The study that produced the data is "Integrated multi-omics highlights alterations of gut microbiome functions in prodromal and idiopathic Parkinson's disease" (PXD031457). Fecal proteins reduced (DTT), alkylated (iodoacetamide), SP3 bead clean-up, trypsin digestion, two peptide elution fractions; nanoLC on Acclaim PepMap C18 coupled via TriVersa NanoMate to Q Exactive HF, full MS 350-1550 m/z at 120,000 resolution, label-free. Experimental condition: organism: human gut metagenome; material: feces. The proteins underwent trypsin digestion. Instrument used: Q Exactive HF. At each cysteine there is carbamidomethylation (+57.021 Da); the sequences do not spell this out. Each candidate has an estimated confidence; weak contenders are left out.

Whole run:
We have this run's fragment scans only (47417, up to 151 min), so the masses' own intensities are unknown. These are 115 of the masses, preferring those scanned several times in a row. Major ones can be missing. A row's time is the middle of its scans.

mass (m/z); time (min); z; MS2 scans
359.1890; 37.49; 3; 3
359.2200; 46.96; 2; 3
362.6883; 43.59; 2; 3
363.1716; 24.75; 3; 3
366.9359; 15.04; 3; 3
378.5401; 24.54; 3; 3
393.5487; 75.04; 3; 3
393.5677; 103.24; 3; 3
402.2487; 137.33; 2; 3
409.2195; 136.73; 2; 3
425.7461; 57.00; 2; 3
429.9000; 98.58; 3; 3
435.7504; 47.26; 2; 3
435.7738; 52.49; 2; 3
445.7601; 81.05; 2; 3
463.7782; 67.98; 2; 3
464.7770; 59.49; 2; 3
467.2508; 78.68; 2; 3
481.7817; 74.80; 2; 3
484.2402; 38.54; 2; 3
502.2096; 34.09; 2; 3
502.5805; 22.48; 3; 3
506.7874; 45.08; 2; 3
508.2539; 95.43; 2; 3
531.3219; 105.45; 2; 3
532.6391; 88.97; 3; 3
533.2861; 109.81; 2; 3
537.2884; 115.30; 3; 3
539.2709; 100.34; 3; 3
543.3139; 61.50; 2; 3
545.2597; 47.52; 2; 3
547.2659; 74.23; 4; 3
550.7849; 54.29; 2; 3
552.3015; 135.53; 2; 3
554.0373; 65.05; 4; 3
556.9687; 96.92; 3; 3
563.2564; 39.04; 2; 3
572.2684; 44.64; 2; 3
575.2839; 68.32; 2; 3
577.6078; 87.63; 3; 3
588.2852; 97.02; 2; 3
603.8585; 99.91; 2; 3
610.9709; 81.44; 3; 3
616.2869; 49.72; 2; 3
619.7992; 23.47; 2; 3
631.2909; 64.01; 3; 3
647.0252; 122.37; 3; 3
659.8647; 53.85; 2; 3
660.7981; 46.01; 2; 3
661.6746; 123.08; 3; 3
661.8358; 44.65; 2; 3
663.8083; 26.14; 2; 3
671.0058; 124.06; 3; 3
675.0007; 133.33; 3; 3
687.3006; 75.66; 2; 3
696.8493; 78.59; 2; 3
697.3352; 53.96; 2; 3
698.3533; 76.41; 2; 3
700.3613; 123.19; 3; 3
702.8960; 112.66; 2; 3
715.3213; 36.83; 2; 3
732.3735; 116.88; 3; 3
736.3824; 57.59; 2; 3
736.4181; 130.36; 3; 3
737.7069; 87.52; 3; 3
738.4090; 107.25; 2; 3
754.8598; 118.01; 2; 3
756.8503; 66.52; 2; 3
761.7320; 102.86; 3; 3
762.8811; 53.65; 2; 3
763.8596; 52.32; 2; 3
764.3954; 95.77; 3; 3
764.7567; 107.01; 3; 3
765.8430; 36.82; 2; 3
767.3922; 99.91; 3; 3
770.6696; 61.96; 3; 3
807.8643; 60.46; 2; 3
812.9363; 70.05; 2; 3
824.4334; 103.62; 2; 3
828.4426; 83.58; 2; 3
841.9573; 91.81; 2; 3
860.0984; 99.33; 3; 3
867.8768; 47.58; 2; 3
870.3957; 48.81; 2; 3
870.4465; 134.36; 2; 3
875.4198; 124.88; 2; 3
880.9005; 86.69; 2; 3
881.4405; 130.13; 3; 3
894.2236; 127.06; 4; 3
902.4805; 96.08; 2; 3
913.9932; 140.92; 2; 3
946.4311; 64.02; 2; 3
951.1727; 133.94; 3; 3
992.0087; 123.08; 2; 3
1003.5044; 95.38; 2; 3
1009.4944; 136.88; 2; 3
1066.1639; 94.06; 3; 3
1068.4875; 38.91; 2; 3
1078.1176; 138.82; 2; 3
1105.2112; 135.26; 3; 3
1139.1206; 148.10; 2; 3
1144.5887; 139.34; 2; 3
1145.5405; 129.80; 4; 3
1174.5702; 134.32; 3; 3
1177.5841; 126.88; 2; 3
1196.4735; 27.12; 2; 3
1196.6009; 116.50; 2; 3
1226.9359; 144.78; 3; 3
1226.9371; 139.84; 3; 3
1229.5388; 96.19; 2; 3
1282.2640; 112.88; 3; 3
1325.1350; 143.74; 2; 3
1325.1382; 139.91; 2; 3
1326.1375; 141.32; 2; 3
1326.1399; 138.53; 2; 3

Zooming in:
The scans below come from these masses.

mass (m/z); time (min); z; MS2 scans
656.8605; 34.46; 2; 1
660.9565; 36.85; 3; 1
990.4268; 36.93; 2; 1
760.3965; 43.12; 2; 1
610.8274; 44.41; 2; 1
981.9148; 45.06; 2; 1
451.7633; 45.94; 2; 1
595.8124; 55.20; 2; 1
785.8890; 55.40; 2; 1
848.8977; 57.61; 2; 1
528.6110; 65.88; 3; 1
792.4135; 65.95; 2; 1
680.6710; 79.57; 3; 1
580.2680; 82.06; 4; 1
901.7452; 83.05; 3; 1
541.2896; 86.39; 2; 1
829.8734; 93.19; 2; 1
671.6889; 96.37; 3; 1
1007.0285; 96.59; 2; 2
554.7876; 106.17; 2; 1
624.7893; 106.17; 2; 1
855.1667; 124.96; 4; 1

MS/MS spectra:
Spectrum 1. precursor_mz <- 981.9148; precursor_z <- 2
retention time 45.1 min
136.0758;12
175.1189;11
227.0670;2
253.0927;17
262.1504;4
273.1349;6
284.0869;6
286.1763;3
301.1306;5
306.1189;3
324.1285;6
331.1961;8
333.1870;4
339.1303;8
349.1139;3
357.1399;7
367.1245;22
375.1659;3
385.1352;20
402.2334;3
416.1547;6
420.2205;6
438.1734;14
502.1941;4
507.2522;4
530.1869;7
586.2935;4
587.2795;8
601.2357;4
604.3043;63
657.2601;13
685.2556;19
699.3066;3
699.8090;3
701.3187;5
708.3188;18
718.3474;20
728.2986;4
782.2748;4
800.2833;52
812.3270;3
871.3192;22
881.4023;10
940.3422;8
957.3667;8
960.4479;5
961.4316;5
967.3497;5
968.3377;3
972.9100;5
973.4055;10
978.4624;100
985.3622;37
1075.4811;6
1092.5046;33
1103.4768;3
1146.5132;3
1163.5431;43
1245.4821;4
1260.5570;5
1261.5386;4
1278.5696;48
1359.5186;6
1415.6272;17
First choice: EN[Ammonia-loss]GTYHDANPYNPSSASR
Certainty: moderate
Matched peaks:
175.12,y1 +R
262.15,y2 +S
333.19,y3 +A
420.22,y4 +S
507.25,y5 +S
604.30,y6 +P
718.35,y7 +N
881.40,y8 +Y
978.46,y9 +P
1092.50,y10 +N
1163.54,y11 +A
1278.57,y12 +D
1415.63,y13 +H
708.32,y13²⁺
227.07,b2 +EN[Ammonia-loss]
284.09,b3 +G
385.14,b4 +T
685.26,b6 +YH
800.28,b7 +D
871.32,b8 +A
985.36,b9 +N
1245.48,b11 +PY
1359.52,b12 +N
586.29,y6-H2O
587.28,y6-NH3
701.32,y7-NH3
960.45,y9-H2O
961.43,y9-NH3
1075.48,y10-NH3
1146.51,y11-NH3
1260.56,y12-H2O
1261.54,y12-NH3
699.31,y13-H2O²⁺
699.81,y13-NH3²⁺
367.12,b4-H2O
530.19,b5-H2O
782.27,b7-H2O
967.35,b9-H2O
968.34,b9-NH3
357.14,a4
657.26,a6
957.37,a9
972.91,precursor-H2O²⁺
973.41,precursor-NH3²⁺
253.09,internal HD
273.13,internal YH-CO
301.13,internal YH
324.13,internal HDA
375.17,internal NPY
416.15,internal YHD
438.17,internal HDAN
136.08,imm. Y

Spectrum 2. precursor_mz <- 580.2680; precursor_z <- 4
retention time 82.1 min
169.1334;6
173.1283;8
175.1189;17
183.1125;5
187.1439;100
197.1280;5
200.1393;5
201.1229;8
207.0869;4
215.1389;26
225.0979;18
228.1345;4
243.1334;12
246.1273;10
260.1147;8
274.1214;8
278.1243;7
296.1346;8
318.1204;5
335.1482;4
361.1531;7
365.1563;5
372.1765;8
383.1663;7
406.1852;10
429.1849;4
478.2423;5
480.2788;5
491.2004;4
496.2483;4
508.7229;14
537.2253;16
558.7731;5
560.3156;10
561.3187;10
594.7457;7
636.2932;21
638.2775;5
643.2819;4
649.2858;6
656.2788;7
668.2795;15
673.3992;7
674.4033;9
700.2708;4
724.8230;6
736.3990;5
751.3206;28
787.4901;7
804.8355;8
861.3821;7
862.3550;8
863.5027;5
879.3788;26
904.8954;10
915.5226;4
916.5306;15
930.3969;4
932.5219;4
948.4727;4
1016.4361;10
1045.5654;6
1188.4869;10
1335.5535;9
First choice: TLASHSLCIFGDHQDVMACR
Certainty: very strong
Matched peaks:
175.12,y1 +R
335.15,y2 +C
406.19,y3 +A
537.23,y4 +M
636.29,y5 +V
751.32,y6 +D
879.38,y7 +Q
1016.44,y8 +H
508.72,y8²⁺
1188.49,y10 +GD
594.75,y10²⁺
1335.55,y11 +F
668.28,y11²⁺
724.82,y12²⁺ +I
804.84,y13²⁺ +C
861.38,y14²⁺ +L
904.90,y15²⁺ +S
649.29,y16³⁺ +H
215.14,b2 +TL
318.12,y2-NH3
862.36,y7-NH3
197.13,b2-H2O
187.14,a2
173.13,internal SL-CO
183.11,internal SL-H2O
201.12,internal SL
207.09,internal SH-H2O
225.10,internal SH
246.13,internal LC-CO
274.12,internal LC
278.12,internal ASH-H2O
296.13,internal ASH
361.15,internal SLC
383.17,internal ASHS
Likely interfering peptide: IEELLSALNR, 2+, precursor 579.33. Ions: b2 243.13, b3 372.18, y5 560.32, y6 673.40, y8 915.52

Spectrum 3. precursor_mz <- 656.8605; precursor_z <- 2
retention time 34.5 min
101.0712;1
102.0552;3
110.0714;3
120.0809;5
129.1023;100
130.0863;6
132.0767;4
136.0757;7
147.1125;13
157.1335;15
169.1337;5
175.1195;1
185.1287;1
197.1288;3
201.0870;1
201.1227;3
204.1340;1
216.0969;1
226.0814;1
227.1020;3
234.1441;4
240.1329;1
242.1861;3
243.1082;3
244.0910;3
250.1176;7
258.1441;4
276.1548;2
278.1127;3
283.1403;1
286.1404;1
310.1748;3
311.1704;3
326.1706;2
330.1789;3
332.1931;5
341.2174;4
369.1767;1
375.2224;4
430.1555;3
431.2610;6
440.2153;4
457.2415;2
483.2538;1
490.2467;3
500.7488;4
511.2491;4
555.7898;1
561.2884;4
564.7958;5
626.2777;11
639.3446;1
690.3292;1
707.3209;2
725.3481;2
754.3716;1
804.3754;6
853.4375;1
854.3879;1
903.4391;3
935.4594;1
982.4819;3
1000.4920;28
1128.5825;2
First choice: AIKPVNEADVEK
Certainty: very strong
Matched peaks:
147.11,y1 +K
276.15,y2 +E
375.22,y3 +V
490.25,y4 +D
561.29,y5 +A
690.33,y6 +E
804.38,y7 +N
903.44,y8 +V
1000.49,y9 +P
500.75,y9²⁺
1128.58,y10 +K
564.80,y10²⁺
185.13,b2 +AI
129.10,y1-H2O
130.09,y1-NH3
258.14,y2-H2O
982.48,y9-H2O
555.79,y10-H2O²⁺
157.13,a2
286.14,internal ADV
311.17,internal PVN
430.16,internal NEAD
440.22,internal PVNE
511.25,internal PVNEA
626.28,internal PVNEAD
102.06,imm. E

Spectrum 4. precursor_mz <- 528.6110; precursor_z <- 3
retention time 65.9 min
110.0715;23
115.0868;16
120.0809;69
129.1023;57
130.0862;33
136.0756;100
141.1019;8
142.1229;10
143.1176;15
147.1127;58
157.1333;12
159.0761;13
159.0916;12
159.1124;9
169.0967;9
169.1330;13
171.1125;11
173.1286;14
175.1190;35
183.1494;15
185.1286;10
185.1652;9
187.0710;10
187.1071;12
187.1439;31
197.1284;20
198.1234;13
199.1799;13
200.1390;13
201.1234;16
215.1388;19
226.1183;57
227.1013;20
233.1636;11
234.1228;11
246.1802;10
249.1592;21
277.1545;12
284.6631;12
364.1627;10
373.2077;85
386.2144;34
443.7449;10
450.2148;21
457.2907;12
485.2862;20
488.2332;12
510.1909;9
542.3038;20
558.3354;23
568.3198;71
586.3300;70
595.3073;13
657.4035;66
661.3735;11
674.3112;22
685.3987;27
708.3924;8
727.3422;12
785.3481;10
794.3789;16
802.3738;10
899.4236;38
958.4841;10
First choice: RGTAVTVPQWDPEK
Certainty: very strong
Matched peaks:
147.11,y1 +K
373.21,y3 +PE
187.11,y3²⁺
488.23,y4 +D
674.31,y5 +W
802.37,y6 +Q
899.42,y7 +P
450.21,y7²⁺
386.21,b4
485.29,b5 +V
586.33,b6 +T
685.40,b7 +V
129.10,y1-H2O
130.09,y1-NH3
785.35,y6-NH3
568.32,b6-H2O
284.66,b6-H2O²⁺
457.29,a5
558.34,a6
657.40,a7
159.09,imm. W

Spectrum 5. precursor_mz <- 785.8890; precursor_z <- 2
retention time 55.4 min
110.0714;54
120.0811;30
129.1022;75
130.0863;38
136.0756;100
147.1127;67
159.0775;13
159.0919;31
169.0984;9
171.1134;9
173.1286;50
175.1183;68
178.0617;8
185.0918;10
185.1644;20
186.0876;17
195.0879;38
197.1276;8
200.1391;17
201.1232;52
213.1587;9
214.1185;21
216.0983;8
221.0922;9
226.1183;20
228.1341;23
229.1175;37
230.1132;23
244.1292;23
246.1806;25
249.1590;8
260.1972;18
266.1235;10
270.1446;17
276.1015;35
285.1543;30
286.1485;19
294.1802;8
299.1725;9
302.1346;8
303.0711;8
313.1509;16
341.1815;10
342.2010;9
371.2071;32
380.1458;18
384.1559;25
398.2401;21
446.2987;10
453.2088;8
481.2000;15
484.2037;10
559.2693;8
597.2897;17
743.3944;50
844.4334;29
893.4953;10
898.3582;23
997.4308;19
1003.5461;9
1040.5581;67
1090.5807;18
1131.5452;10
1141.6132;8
First choice: DLDHSSENVQSIVK
Certainty: very strong
Matched peaks:
147.11,y1 +K
246.18,y2 +V
446.30,y4 +SI
1003.55,y9
1090.58,y10 +S
229.12,b2 +DL
481.20,b4 +DH
898.36,b8
997.43,b9 +V
129.10,y1-H2O
130.09,y1-NH3
201.12,a2
453.21,a4
110.07,imm. H

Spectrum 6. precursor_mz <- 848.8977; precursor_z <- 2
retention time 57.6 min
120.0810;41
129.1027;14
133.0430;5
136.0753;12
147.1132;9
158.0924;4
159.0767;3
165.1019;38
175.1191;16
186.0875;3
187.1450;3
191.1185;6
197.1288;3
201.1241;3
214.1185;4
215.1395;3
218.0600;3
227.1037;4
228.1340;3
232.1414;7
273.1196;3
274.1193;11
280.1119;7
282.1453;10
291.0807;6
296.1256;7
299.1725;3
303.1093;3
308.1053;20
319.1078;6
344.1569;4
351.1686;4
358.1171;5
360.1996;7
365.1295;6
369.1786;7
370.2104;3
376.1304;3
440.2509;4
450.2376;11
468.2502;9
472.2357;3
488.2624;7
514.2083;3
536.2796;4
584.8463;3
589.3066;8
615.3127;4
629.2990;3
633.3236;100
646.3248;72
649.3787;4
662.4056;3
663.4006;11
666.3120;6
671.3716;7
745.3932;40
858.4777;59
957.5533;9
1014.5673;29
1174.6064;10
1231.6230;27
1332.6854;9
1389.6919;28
First choice: FCGTGCGVLVGTQQGR
Certainty: very strong
Matched peaks:
175.12,y1 +R
232.14,y2 +G
360.20,y3 +Q
488.26,y4 +Q
589.31,y5 +T
646.32,y6 +G
745.39,y7 +V
858.48,y8 +L
957.55,y9 +V
1014.57,y10 +G
1174.61,y11 +C
1231.62,y12 +G
1332.69,y13 +T
1389.69,y14 +G
308.11,b2 +FC
365.13,b3 +G
158.09,y1-NH3
629.30,y6-NH3
280.11,a2
159.08,internal GT
186.09,internal QG
218.06,internal CG
319.11,internal CGT
376.13,internal CGTG
120.08,imm. F
133.04,imm. C(cam)

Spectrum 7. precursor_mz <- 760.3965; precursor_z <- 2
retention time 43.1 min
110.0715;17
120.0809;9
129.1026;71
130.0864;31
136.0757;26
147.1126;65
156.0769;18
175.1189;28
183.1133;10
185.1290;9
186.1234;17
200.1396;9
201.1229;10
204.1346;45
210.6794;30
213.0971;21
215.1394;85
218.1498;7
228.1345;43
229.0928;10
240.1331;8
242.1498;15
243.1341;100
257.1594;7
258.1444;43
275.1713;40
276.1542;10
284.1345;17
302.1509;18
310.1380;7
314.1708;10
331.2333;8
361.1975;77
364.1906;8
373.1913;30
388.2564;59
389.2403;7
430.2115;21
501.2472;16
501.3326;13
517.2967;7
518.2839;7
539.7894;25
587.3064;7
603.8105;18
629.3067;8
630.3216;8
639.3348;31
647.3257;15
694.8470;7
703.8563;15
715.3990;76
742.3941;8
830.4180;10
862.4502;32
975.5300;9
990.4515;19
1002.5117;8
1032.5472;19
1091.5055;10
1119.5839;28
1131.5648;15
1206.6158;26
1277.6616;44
First choice: IEASSGLSKEEIEK
Certainty: very strong
Matched peaks:
147.11,y1 +K
276.15,y2 +E
389.24,y3 +I
518.28,y4 +E
647.33,y5 +E
862.45,y7 +SK
975.53,y8 +L
1032.55,y9 +G
1119.58,y10 +S
1206.62,y11 +S
603.81,y11²⁺
1277.66,y12 +A
639.33,y12²⁺
703.86,y13²⁺ +E
243.13,b2 +IE
314.17,b3 +A
1002.51,b10
1131.56,b11 +E
129.10,y1-H2O
130.09,y1-NH3
258.14,y2-H2O
501.25,y4-NH3
629.31,y5-H2O
630.32,y12-H2O²⁺
694.85,y13-H2O²⁺
215.14,a2
183.11,internal LS-H2O
201.12,internal LS

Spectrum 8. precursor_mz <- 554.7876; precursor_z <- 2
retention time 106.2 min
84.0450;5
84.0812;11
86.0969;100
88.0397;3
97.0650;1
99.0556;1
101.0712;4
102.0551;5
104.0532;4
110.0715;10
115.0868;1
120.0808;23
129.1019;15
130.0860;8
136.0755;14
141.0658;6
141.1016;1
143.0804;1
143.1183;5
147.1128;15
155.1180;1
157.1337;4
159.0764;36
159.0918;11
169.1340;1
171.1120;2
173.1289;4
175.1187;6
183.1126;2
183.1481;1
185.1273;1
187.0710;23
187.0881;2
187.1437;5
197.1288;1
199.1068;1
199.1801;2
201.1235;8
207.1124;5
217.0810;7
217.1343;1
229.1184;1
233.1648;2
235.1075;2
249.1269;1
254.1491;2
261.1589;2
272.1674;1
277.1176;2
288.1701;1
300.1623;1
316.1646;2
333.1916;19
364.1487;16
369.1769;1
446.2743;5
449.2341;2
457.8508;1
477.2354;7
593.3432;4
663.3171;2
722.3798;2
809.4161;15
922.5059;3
First choice: DALSEFLWK
Certainty: very strong
Matched peaks:
147.11,y1 +K
333.19,y2 +W
446.27,y3 +L
593.34,y4 +F
722.38,y5 +E
809.42,y6 +S
922.51,y7 +L
187.07,b2 +DA
129.10,y1-H2O
130.09,y1-NH3
316.16,y2-NH3
369.18,b4-H2O
88.04,a1
159.08,a2
157.13,internal AL-CO
173.13,internal LS-CO
183.11,internal LS-H2O
185.13,internal AL
201.12,internal LS
217.08,internal SE
233.16,internal FL-CO
261.16,internal FL
277.12,internal EF
364.15,internal SEF
477.24,internal LSEF
84.05,imm. E-H2O
84.08,imm. K-NH3
86.10,imm. L/I
102.06,imm. E
120.08,imm. F
159.09,imm. W

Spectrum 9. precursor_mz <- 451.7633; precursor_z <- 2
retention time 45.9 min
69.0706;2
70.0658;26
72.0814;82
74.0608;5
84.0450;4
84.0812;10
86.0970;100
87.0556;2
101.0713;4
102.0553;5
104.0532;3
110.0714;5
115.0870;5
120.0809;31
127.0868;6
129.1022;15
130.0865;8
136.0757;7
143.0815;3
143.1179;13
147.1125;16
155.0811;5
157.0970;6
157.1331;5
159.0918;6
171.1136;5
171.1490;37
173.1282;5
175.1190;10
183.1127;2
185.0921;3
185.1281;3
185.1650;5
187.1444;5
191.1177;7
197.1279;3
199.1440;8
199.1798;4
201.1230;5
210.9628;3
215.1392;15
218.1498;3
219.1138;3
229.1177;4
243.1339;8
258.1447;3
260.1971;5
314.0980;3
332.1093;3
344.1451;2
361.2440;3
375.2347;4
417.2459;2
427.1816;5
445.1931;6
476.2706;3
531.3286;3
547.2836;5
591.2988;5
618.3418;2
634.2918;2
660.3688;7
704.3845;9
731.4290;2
First choice: VVIDDTIK
Certainty: very strong
Matched peaks:
147.11,y1 +K
260.20,y2 +I
361.24,y3 +T
476.27,y4 +D
591.30,y5 +D
704.38,y6 +I
199.14,b2 +VV
129.10,y1-H2O
130.09,y1-NH3
171.15,a2
187.14,internal TI-CO
197.13,internal TI-H2O
201.12,internal ID-CO
215.14,internal TI
229.12,internal ID
314.10,internal DDT-H2O
332.11,internal DDT
344.15,internal IDD
445.19,internal IDDT
72.08,imm. V
74.06,imm. T
84.08,imm. K-NH3
86.10,imm. L/I

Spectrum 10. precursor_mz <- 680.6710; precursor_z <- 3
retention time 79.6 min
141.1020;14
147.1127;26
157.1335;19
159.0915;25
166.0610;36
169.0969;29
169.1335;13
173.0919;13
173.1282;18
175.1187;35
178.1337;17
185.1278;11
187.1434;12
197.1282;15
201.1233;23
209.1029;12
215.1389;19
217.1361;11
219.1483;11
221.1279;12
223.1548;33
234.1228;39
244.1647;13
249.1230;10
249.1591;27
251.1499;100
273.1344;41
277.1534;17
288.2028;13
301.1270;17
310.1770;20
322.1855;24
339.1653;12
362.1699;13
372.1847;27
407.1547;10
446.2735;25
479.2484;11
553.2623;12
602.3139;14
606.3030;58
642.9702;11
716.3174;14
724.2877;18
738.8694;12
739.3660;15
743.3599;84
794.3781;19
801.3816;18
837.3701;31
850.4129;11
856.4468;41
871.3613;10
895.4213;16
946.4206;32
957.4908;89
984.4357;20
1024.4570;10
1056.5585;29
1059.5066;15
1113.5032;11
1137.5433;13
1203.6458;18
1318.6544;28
First choice: LHAEDGVDFVTLHCGITR
Certainty: very strong
Matched peaks:
175.12,y1 +R
446.27,y4 +GIT
606.30,y5 +C
743.36,y6 +H
372.18,y6²⁺
856.45,y7 +L
957.49,y8 +T
479.25,y8²⁺
1056.56,y9 +V
1203.65,y10 +F
602.31,y10²⁺
1318.65,y11 +D
895.42,y16²⁺
642.97,y17³⁺ +H
251.15,b2 +LH
322.19,b3 +A
837.37,b8
984.44,b9 +F
223.15,a2
173.13,internal VT-CO
187.14,internal TL-CO
197.13,internal TL-H2O
201.12,internal VT
209.10,internal HA
215.14,internal TL
362.17,internal VDF

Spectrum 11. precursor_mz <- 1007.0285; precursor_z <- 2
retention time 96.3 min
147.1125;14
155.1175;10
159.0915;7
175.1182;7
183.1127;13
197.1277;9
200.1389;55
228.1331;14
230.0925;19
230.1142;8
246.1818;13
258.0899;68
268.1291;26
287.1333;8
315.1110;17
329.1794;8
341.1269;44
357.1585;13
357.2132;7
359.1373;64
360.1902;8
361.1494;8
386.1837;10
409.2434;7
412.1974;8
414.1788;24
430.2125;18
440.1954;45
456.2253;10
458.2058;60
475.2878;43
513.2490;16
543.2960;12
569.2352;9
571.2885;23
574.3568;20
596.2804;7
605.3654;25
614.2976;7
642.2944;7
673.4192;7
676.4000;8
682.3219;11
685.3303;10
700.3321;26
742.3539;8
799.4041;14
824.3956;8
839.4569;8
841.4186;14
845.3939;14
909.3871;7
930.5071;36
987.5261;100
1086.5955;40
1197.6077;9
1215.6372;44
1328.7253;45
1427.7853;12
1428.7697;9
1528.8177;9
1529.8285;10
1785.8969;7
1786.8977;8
First choice: NIPCTVIEVGPCVVTQVK
Certainty: very strong
Matched peaks:
147.11,y1 +K
246.18,y2 +V
475.29,y4 +TQ
574.36,y5 +V
673.42,y6 +V
930.51,y8 +PC
987.53,y9 +G
1086.60,y10 +V
1215.64,y11 +E
1328.73,y12 +I
1427.79,y13 +V
1528.82,y14 +T
1785.90,y16 +PC
228.13,b2 +NI
685.33,b6
357.21,y3-NH3
1197.61,y11-H2O
569.24,b5-NH3
200.14,a2
315.11,internal GPC
329.18,internal VTQ
341.13,internal PCT-H2O
357.16,internal PCV
359.14,internal PCT
414.18,internal VGPC
456.23,internal PCVV
458.21,internal PCTV
571.29,internal PCTVI
700.33,internal PCTVIE
1529.83,y14 iso1
1786.90,y16 iso1

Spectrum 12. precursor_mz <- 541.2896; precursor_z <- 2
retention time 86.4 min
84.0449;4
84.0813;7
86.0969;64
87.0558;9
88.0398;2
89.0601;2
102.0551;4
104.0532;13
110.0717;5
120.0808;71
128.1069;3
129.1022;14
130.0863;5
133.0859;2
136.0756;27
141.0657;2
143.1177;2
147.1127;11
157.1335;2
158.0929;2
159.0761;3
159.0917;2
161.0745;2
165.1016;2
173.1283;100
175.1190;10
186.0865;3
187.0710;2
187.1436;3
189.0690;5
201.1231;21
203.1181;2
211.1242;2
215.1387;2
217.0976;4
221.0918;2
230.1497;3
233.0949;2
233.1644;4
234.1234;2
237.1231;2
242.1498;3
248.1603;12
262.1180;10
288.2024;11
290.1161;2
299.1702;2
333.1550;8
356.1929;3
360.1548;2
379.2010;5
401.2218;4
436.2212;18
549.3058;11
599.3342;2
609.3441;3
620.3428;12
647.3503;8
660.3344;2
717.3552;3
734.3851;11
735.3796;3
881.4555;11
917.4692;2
First choice: SLFNALGMTK
Certainty: very strong
Matched peaks:
147.11,y1 +K
248.16,y2 +T
379.20,y3 +M
436.22,y4 +G
549.31,y5 +L
620.34,y6 +A
734.39,y7 +N
881.46,y8 +F
201.12,b2 +SL
129.10,y1-H2O
130.09,y1-NH3
230.15,y2-H2O
717.36,y7-NH3
173.13,a2
158.09,internal NA-CO
161.07,internal GM-CO
186.09,internal NA
189.07,internal GM
233.09,internal MT
234.12,internal FN-CO
242.15,internal ALG
262.12,internal FN
290.12,internal GMT
299.17,internal NAL
333.16,internal FNA
356.19,internal NALG
84.08,imm. K-NH3
86.10,imm. L/I
87.06,imm. N
104.05,imm. M
120.08,imm. F

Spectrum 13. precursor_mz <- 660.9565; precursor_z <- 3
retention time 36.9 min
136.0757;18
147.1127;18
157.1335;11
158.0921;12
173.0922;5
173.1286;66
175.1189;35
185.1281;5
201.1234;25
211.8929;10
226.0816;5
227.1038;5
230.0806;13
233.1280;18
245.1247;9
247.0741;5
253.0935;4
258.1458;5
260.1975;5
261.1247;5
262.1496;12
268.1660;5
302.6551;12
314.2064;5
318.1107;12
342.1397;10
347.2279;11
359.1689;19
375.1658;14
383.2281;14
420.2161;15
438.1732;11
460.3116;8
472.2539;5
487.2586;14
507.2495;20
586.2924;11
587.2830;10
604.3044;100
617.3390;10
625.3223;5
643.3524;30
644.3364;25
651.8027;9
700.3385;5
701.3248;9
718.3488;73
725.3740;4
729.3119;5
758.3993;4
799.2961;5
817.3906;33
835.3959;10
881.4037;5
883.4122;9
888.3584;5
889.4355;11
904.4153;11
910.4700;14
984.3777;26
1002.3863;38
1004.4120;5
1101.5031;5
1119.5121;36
First choice: ENGTYHDANPYNPSSASR with an M+1 precursor
Certainty: very strong
Matched peaks:
175.12,y1 +R
262.15,y2 +S
420.22,y4 +SA
507.25,y5 +S
604.30,y6 +P
302.66,y6²⁺
718.35,y7 +N
881.40,y8 +Y
888.36,b8
1002.39,b9 +N
158.09,y1-NH3
245.12,y2-NH3
586.29,y6-H2O
587.28,y6-NH3
700.34,y7-H2O
701.32,y7-NH3
226.08,b2-H2O
799.30,b7-H2O
984.38,b9-H2O
233.13,internal PY-CO
253.09,internal HD
261.12,internal PY
375.17,internal NPY
438.17,internal HDAN
136.08,imm. Y

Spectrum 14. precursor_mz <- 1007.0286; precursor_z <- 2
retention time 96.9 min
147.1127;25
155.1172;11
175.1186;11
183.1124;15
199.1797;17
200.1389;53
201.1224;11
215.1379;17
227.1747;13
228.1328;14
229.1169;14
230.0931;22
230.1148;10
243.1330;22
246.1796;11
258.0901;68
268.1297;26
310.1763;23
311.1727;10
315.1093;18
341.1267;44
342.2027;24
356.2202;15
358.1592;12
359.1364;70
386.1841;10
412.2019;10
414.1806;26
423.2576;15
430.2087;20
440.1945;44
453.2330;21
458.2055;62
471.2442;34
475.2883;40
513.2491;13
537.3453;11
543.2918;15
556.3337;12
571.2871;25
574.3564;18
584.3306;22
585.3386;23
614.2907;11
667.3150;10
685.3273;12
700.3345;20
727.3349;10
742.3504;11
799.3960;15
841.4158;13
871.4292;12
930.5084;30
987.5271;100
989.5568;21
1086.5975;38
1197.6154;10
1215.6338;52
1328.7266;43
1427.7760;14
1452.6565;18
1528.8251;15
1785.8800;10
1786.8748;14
The same precursor as scan 11. Recurring here: that scan's y5, y8, y9, y10, y11, y12, y13 and y14.
First choice: NIPCTVIEVGPCVVTQVK
Certainty: very strong
Matched peaks:
147.11,y1 +K
246.18,y2 +V
475.29,y4 +TQ
574.36,y5 +V
930.51,y8 +PCV
987.53,y9 +G
1086.60,y10 +V
1215.63,y11 +E
1328.73,y12 +I
1427.78,y13 +V
1528.83,y14 +T
228.13,b2 +NI
685.33,b6
1197.62,y11-H2O
667.32,b6-H2O
200.14,a2
315.11,internal GPC
341.13,internal PCT-H2O
342.20,internal VIE
359.14,internal PCT
414.18,internal VGPC
458.21,internal PCTV
571.29,internal PCTVI
700.33,internal PCTVIE

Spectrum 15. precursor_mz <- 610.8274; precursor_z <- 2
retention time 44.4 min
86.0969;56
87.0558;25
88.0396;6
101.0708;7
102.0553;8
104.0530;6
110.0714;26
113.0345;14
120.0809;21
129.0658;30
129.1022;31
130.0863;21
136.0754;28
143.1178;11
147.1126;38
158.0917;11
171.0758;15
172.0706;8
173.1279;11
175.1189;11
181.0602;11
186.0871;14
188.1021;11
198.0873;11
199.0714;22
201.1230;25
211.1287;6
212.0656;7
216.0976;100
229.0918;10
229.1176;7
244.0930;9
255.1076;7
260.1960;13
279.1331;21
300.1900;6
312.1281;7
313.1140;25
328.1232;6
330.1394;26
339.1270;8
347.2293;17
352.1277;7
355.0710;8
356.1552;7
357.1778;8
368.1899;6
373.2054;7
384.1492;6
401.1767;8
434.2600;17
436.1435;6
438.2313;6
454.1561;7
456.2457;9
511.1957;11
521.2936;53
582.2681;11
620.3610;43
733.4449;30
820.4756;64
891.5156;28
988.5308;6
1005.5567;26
First choice: TNNASLVSSSIK
Certainty: very strong
Matched peaks:
147.11,y1 +K
260.20,y2 +I
347.23,y3 +S
434.26,y4 +S
521.29,y5 +S
620.36,y6 +V
733.44,y7 +L
820.48,y8 +S
891.52,y9 +A
1005.56,y10 +N
216.10,b2 +TN
330.14,b3 +N
401.18,b4 +A
129.10,y1-H2O
130.09,y1-NH3
988.53,y10-NH3
198.09,b2-H2O
199.07,b2-NH3
312.13,b3-H2O
313.11,b3-NH3
384.15,b4-NH3
188.10,a2
158.09,internal NA-CO
173.13,internal SL-CO
186.09,internal NA
201.12,internal SL
229.09,internal NN
300.19,internal SLV
86.10,imm. L/I
87.06,imm. N

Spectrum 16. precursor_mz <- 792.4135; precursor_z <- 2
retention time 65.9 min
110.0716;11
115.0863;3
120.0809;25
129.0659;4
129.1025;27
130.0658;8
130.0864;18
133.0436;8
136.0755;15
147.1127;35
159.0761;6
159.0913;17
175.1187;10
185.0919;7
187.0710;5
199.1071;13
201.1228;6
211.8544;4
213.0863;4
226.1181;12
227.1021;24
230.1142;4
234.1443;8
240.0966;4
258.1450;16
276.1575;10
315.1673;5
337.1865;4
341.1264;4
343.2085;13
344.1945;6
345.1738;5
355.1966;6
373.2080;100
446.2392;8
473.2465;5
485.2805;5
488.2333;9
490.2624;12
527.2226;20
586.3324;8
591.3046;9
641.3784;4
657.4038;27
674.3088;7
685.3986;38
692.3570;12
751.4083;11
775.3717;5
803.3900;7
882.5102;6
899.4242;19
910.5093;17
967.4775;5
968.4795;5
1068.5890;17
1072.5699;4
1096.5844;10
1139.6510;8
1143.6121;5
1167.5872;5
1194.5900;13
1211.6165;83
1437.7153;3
Same neutral mass as scan 4, in a different charge state and at about the same time. The peaks in common include that scan's b5, b6, b7, y1, y3, y4, y5 and y7.
First choice: RGTAVTVPQWDPEK
Certainty: very strong
Matched peaks:
147.11,y1 +K
276.16,y2 +E
373.21,y3 +P
488.23,y4 +D
674.31,y5 +W
899.42,y7 +PQ
485.28,b5
586.33,b6 +T
685.40,b7 +V
343.21,b7²⁺
910.51,b9 +PQ
1096.58,b10 +W
1211.62,b11 +D
1437.72,b13 +PE
129.10,y1-H2O
130.09,y1-NH3
258.15,y2-H2O
355.20,y3-H2O
591.30,y10-NH3²⁺
1194.59,b11-NH3
657.40,a7
882.51,a9
1068.59,a10
159.08,internal GT
185.09,internal DP-CO
199.11,internal PE-CO
201.12,internal VT
213.09,internal DP
226.12,internal PQ
227.10,internal PE
230.11,internal GTA
527.22,internal PQWD
159.09,imm. W

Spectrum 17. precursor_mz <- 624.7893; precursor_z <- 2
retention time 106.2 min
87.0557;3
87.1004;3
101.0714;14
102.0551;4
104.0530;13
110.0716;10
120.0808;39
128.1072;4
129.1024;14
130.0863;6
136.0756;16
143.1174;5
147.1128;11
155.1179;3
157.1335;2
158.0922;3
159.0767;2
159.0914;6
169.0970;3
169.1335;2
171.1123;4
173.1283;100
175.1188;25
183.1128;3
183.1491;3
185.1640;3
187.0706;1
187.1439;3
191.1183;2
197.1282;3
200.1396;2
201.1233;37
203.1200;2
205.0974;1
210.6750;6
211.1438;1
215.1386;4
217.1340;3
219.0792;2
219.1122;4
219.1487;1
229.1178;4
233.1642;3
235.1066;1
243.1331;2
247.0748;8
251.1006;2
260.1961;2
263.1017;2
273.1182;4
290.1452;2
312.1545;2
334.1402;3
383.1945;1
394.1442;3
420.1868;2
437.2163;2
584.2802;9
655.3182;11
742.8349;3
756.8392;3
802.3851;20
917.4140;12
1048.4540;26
First choice: TVMDFAFFDR
Certainty: very strong
Matched peaks:
175.12,y1 +R
290.15,y2 +D
437.22,y3 +F
584.28,y4 +F
655.32,y5 +A
802.39,y6 +F
917.41,y7 +D
1048.45,y8 +M
201.12,b2 +TV
158.09,y1-NH3
273.12,y2-NH3
420.19,y3-NH3
183.11,b2-H2O
173.13,a2
191.12,internal FA-CO
219.08,internal MD-CO
219.11,internal FA
235.11,internal DF-CO
247.07,internal MD
263.10,internal DF
334.14,internal DFA
394.14,internal MDF
104.05,imm. M
120.08,imm. F

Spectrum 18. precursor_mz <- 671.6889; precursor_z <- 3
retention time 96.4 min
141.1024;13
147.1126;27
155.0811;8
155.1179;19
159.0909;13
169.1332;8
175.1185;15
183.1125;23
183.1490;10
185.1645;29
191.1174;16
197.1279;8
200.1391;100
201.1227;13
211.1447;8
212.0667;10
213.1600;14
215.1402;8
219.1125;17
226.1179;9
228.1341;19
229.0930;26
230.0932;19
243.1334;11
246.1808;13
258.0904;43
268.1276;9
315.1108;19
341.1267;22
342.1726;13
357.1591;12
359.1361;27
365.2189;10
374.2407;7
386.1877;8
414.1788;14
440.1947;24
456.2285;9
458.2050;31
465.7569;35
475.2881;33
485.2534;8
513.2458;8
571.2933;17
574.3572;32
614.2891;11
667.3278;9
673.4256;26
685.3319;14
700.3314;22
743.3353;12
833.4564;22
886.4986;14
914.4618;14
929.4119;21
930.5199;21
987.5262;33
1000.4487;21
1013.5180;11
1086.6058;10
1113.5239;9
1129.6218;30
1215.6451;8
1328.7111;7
The same neutral mass as scan 14, in a different charge state. Recurring here: that scan's y2, y4, y5, y8, y9, y10, y11 and y12.
First choice: NIPCTVIEVGPCVVTQVK
Certainty: very strong
Matched peaks:
147.11,y1 +K
246.18,y2 +V
374.24,y3 +Q
475.29,y4 +T
574.36,y5 +V
673.43,y6 +V
833.46,y7 +C
930.52,y8 +P
465.76,y8²⁺
987.53,y9 +G
1086.61,y10 +V
1215.65,y11 +E
1328.71,y12 +I
228.13,b2 +NI
685.33,b6
667.33,b6-H2O
200.14,a2
315.11,internal GPC
341.13,internal PCT-H2O
357.16,internal PCV
359.14,internal PCT
414.18,internal VGPC
456.23,internal PCVV
458.21,internal PCTV
571.29,internal PCTVI
700.33,internal PCTVIE

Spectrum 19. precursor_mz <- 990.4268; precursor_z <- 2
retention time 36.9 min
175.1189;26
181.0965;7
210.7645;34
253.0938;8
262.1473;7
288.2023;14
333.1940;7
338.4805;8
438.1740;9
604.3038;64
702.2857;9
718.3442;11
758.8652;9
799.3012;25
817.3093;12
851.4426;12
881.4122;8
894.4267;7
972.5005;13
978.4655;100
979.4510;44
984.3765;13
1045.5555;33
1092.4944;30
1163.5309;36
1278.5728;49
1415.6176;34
First choice: ENGTYHDANPYNPSSASR
Certainty: very strong
Matched peaks:
175.12,y1 +R
262.15,y2 +S
333.19,y3 +A
604.30,y6 +PSS
718.34,y7 +N
881.41,y8 +Y
978.47,y9 +P
1092.49,y10 +N
1163.53,y11 +A
1278.57,y12 +D
1415.62,y13 +H
702.29,b6
817.31,b7 +D
799.30,b7-H2O
984.38,b9-H2O
253.09,internal HD
438.17,internal HDAN

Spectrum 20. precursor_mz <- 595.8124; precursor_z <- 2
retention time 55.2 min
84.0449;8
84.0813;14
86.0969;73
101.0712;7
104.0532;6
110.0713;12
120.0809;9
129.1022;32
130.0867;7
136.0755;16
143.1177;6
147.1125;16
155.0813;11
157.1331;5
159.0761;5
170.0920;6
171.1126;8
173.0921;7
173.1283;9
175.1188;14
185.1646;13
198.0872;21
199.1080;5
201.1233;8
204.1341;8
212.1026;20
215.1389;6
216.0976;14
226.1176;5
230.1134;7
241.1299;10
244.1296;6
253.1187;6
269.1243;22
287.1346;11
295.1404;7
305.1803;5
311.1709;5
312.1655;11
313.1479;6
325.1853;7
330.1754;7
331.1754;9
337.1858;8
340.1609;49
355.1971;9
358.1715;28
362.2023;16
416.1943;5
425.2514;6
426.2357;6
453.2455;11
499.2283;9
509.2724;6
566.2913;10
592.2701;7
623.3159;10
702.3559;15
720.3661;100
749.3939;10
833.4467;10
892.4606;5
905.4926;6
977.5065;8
First choice: GGTAAIPGGFGTGK
Certainty: very strong
Matched peaks:
147.11,y1 +K
204.13,y2 +G
305.18,y3 +T
362.20,y4 +G
509.27,y5 +F
566.29,y6 +G
623.32,y7 +G
720.37,y8 +P
833.45,y9 +I
216.10,b3 +GGT
287.13,b4 +A
358.17,b5 +A
129.10,y1-H2O
130.09,y1-NH3
702.36,y8-H2O
198.09,b3-H2O
269.12,b4-H2O
340.16,b5-H2O
453.25,b6-H2O
330.18,a5
155.08,internal PG
159.08,internal GT
173.09,internal TA
212.10,internal PGG
226.12,internal TAA-H2O
230.11,internal GTA
244.13,internal TAA
325.19,internal IPGG
416.19,internal PGGFG
84.08,imm. K-NH3
86.10,imm. L/I
120.08,imm. F

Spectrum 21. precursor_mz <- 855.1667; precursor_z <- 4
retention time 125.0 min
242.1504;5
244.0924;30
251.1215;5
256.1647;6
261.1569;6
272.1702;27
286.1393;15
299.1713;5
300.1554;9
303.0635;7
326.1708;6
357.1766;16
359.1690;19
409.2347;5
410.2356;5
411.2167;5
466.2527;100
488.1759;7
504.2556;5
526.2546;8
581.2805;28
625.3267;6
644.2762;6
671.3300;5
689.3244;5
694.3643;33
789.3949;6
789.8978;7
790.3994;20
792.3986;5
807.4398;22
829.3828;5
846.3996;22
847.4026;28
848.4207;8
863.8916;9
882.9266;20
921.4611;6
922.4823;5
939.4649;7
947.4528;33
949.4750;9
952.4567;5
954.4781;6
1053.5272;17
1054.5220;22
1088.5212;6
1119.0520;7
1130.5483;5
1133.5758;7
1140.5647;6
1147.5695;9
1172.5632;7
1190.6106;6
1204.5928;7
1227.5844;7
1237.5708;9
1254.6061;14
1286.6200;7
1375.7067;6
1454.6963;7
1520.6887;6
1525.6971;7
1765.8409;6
First choice: ALQDNFGVVEGLMTTIHAYTGDQM[Oxidation]ILDGPHR with an M+2 precursor
Certainty: strong
Matched peaks:
409.23,y3 +PHR
466.25,y4 +G
581.28,y5 +D
694.36,y6 +L
807.44,y7 +I
954.48,y8 +M[Oxidation]
1254.61,y11 +GDQ
863.89,y15²⁺
689.32,b6
1130.55,b11
949.48,b18²⁺
1133.58,y10-CH4SO
1237.57,y11-NH3
1454.70,y13-CH4SO
1227.58,y22-H2O²⁺
256.16,internal GVV
286.14,internal VEG
300.16,internal EGL
357.18,internal LQD

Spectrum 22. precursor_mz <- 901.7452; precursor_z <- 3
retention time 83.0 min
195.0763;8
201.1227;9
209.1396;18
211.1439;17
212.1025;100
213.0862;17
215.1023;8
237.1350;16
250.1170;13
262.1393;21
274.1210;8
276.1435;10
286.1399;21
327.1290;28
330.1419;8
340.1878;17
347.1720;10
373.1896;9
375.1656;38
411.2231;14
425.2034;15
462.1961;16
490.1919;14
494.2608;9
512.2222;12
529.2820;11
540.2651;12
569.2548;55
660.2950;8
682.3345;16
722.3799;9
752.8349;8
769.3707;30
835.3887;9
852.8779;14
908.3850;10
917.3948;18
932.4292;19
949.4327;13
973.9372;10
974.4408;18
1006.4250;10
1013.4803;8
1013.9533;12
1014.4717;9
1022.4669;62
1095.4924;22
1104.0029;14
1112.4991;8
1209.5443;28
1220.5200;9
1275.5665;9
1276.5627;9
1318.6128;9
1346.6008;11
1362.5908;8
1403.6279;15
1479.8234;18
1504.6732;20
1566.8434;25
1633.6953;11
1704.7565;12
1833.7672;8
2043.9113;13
First choice: AVDPNYPIEAETGHNYYSIGSYDK
Certainty: very strong
Matched peaks:
262.14,y2 +DK
425.20,y3 +Y
569.25,y5 +GS
682.33,y6 +I
769.37,y7 +S
932.43,y8 +Y
1095.49,y9 +Y
1209.54,y10 +N
1346.60,y11 +H
1403.63,y12 +G
1504.67,y13 +T
752.83,y13²⁺
1633.70,y14 +E
1704.76,y15 +A
852.88,y15²⁺
1833.77,y16 +E
917.39,y16²⁺
973.94,y17²⁺ +I
2043.91,y18 +P
1022.47,y18²⁺
1104.00,y19²⁺ +Y
286.14,b3 +AVD
660.30,b6 +PNY
908.39,y16-H2O²⁺
1013.48,y18-H2O²⁺
1013.95,y18-NH3²⁺
201.12,internal SI
211.14,internal PI
212.10,internal PN
213.09,internal DP
215.10,internal VD
327.13,internal DPN
340.19,internal PIE
375.17,internal PNY
411.22,internal PIEA
490.19,internal DPNY
540.27,internal PIEAE
974.44,y17²⁺ iso1

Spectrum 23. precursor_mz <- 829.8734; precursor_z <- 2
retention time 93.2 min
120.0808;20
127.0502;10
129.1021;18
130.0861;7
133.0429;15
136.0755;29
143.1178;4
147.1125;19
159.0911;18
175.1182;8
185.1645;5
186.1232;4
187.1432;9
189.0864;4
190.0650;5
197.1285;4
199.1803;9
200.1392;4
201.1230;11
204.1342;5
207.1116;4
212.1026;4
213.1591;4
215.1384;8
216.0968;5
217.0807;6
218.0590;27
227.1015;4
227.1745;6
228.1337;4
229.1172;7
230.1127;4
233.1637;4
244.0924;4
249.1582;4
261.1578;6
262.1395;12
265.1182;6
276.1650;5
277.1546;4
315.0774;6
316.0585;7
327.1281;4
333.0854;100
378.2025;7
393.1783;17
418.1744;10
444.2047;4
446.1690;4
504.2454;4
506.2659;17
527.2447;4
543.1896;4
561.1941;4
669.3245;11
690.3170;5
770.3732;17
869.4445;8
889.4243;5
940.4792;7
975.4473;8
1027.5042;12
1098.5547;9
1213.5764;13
First choice: CGDIDASAVTYLMDK
Certainty: very strong
Matched peaks:
147.11,y1 +K
262.14,y2 +D
393.18,y3 +M
506.27,y4 +L
669.32,y5 +Y
770.37,y6 +T
869.44,y7 +V
940.48,y8 +A
1027.50,y9 +S
1098.55,y10 +A
1213.58,y11 +D
218.06,b2 +CG
333.09,b3 +D
446.17,b4 +I
561.19,b5 +D
129.10,y1-H2O
130.09,y1-NH3
315.08,b3-H2O
543.19,b5-H2O
133.04,a1
190.07,a2
418.17,a4
201.12,internal VT
212.10,internal ASA-H2O
229.12,internal DI
230.11,internal ASA
249.16,internal YL-CO
265.12,internal TY
277.15,internal YL
378.20,internal TYL
136.08,imm. Y

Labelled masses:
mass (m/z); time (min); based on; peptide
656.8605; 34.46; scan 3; AIKPVNEADVEK
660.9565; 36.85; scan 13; ENGTYHDANPYNPSSASR with an M+1 precursor
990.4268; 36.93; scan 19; ENGTYHDANPYNPSSASR
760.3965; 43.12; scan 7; IEASSGLSKEEIEK
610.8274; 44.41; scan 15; TNNASLVSSSIK
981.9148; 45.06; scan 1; EN[Ammonia-loss]GTYHDANPYNPSSASR (uncertain)
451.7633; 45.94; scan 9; VVIDDTIK
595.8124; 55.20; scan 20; GGTAAIPGGFGTGK
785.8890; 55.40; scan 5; DLDHSSENVQSIVK
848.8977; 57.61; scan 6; FCGTGCGVLVGTQQGR
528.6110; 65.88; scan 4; RGTAVTVPQWDPEK
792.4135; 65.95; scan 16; RGTAVTVPQWDPEK
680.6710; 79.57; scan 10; LHAEDGVDFVTLHCGITR
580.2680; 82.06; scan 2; TLASHSLCIFGDHQDVMACR
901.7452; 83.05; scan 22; AVDPNYPIEAETGHNYYSIGSYDK
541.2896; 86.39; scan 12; SLFNALGMTK
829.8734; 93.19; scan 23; CGDIDASAVTYLMDK
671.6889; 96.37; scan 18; NIPCTVIEVGPCVVTQVK
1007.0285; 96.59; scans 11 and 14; NIPCTVIEVGPCVVTQVK
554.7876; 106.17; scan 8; DALSEFLWK
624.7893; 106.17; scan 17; TVMDFAFFDR
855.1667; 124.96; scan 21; ALQDNFGVVEGLMTTIHAYTGDQM[Oxidation]ILDGPHR with an M+2 precursor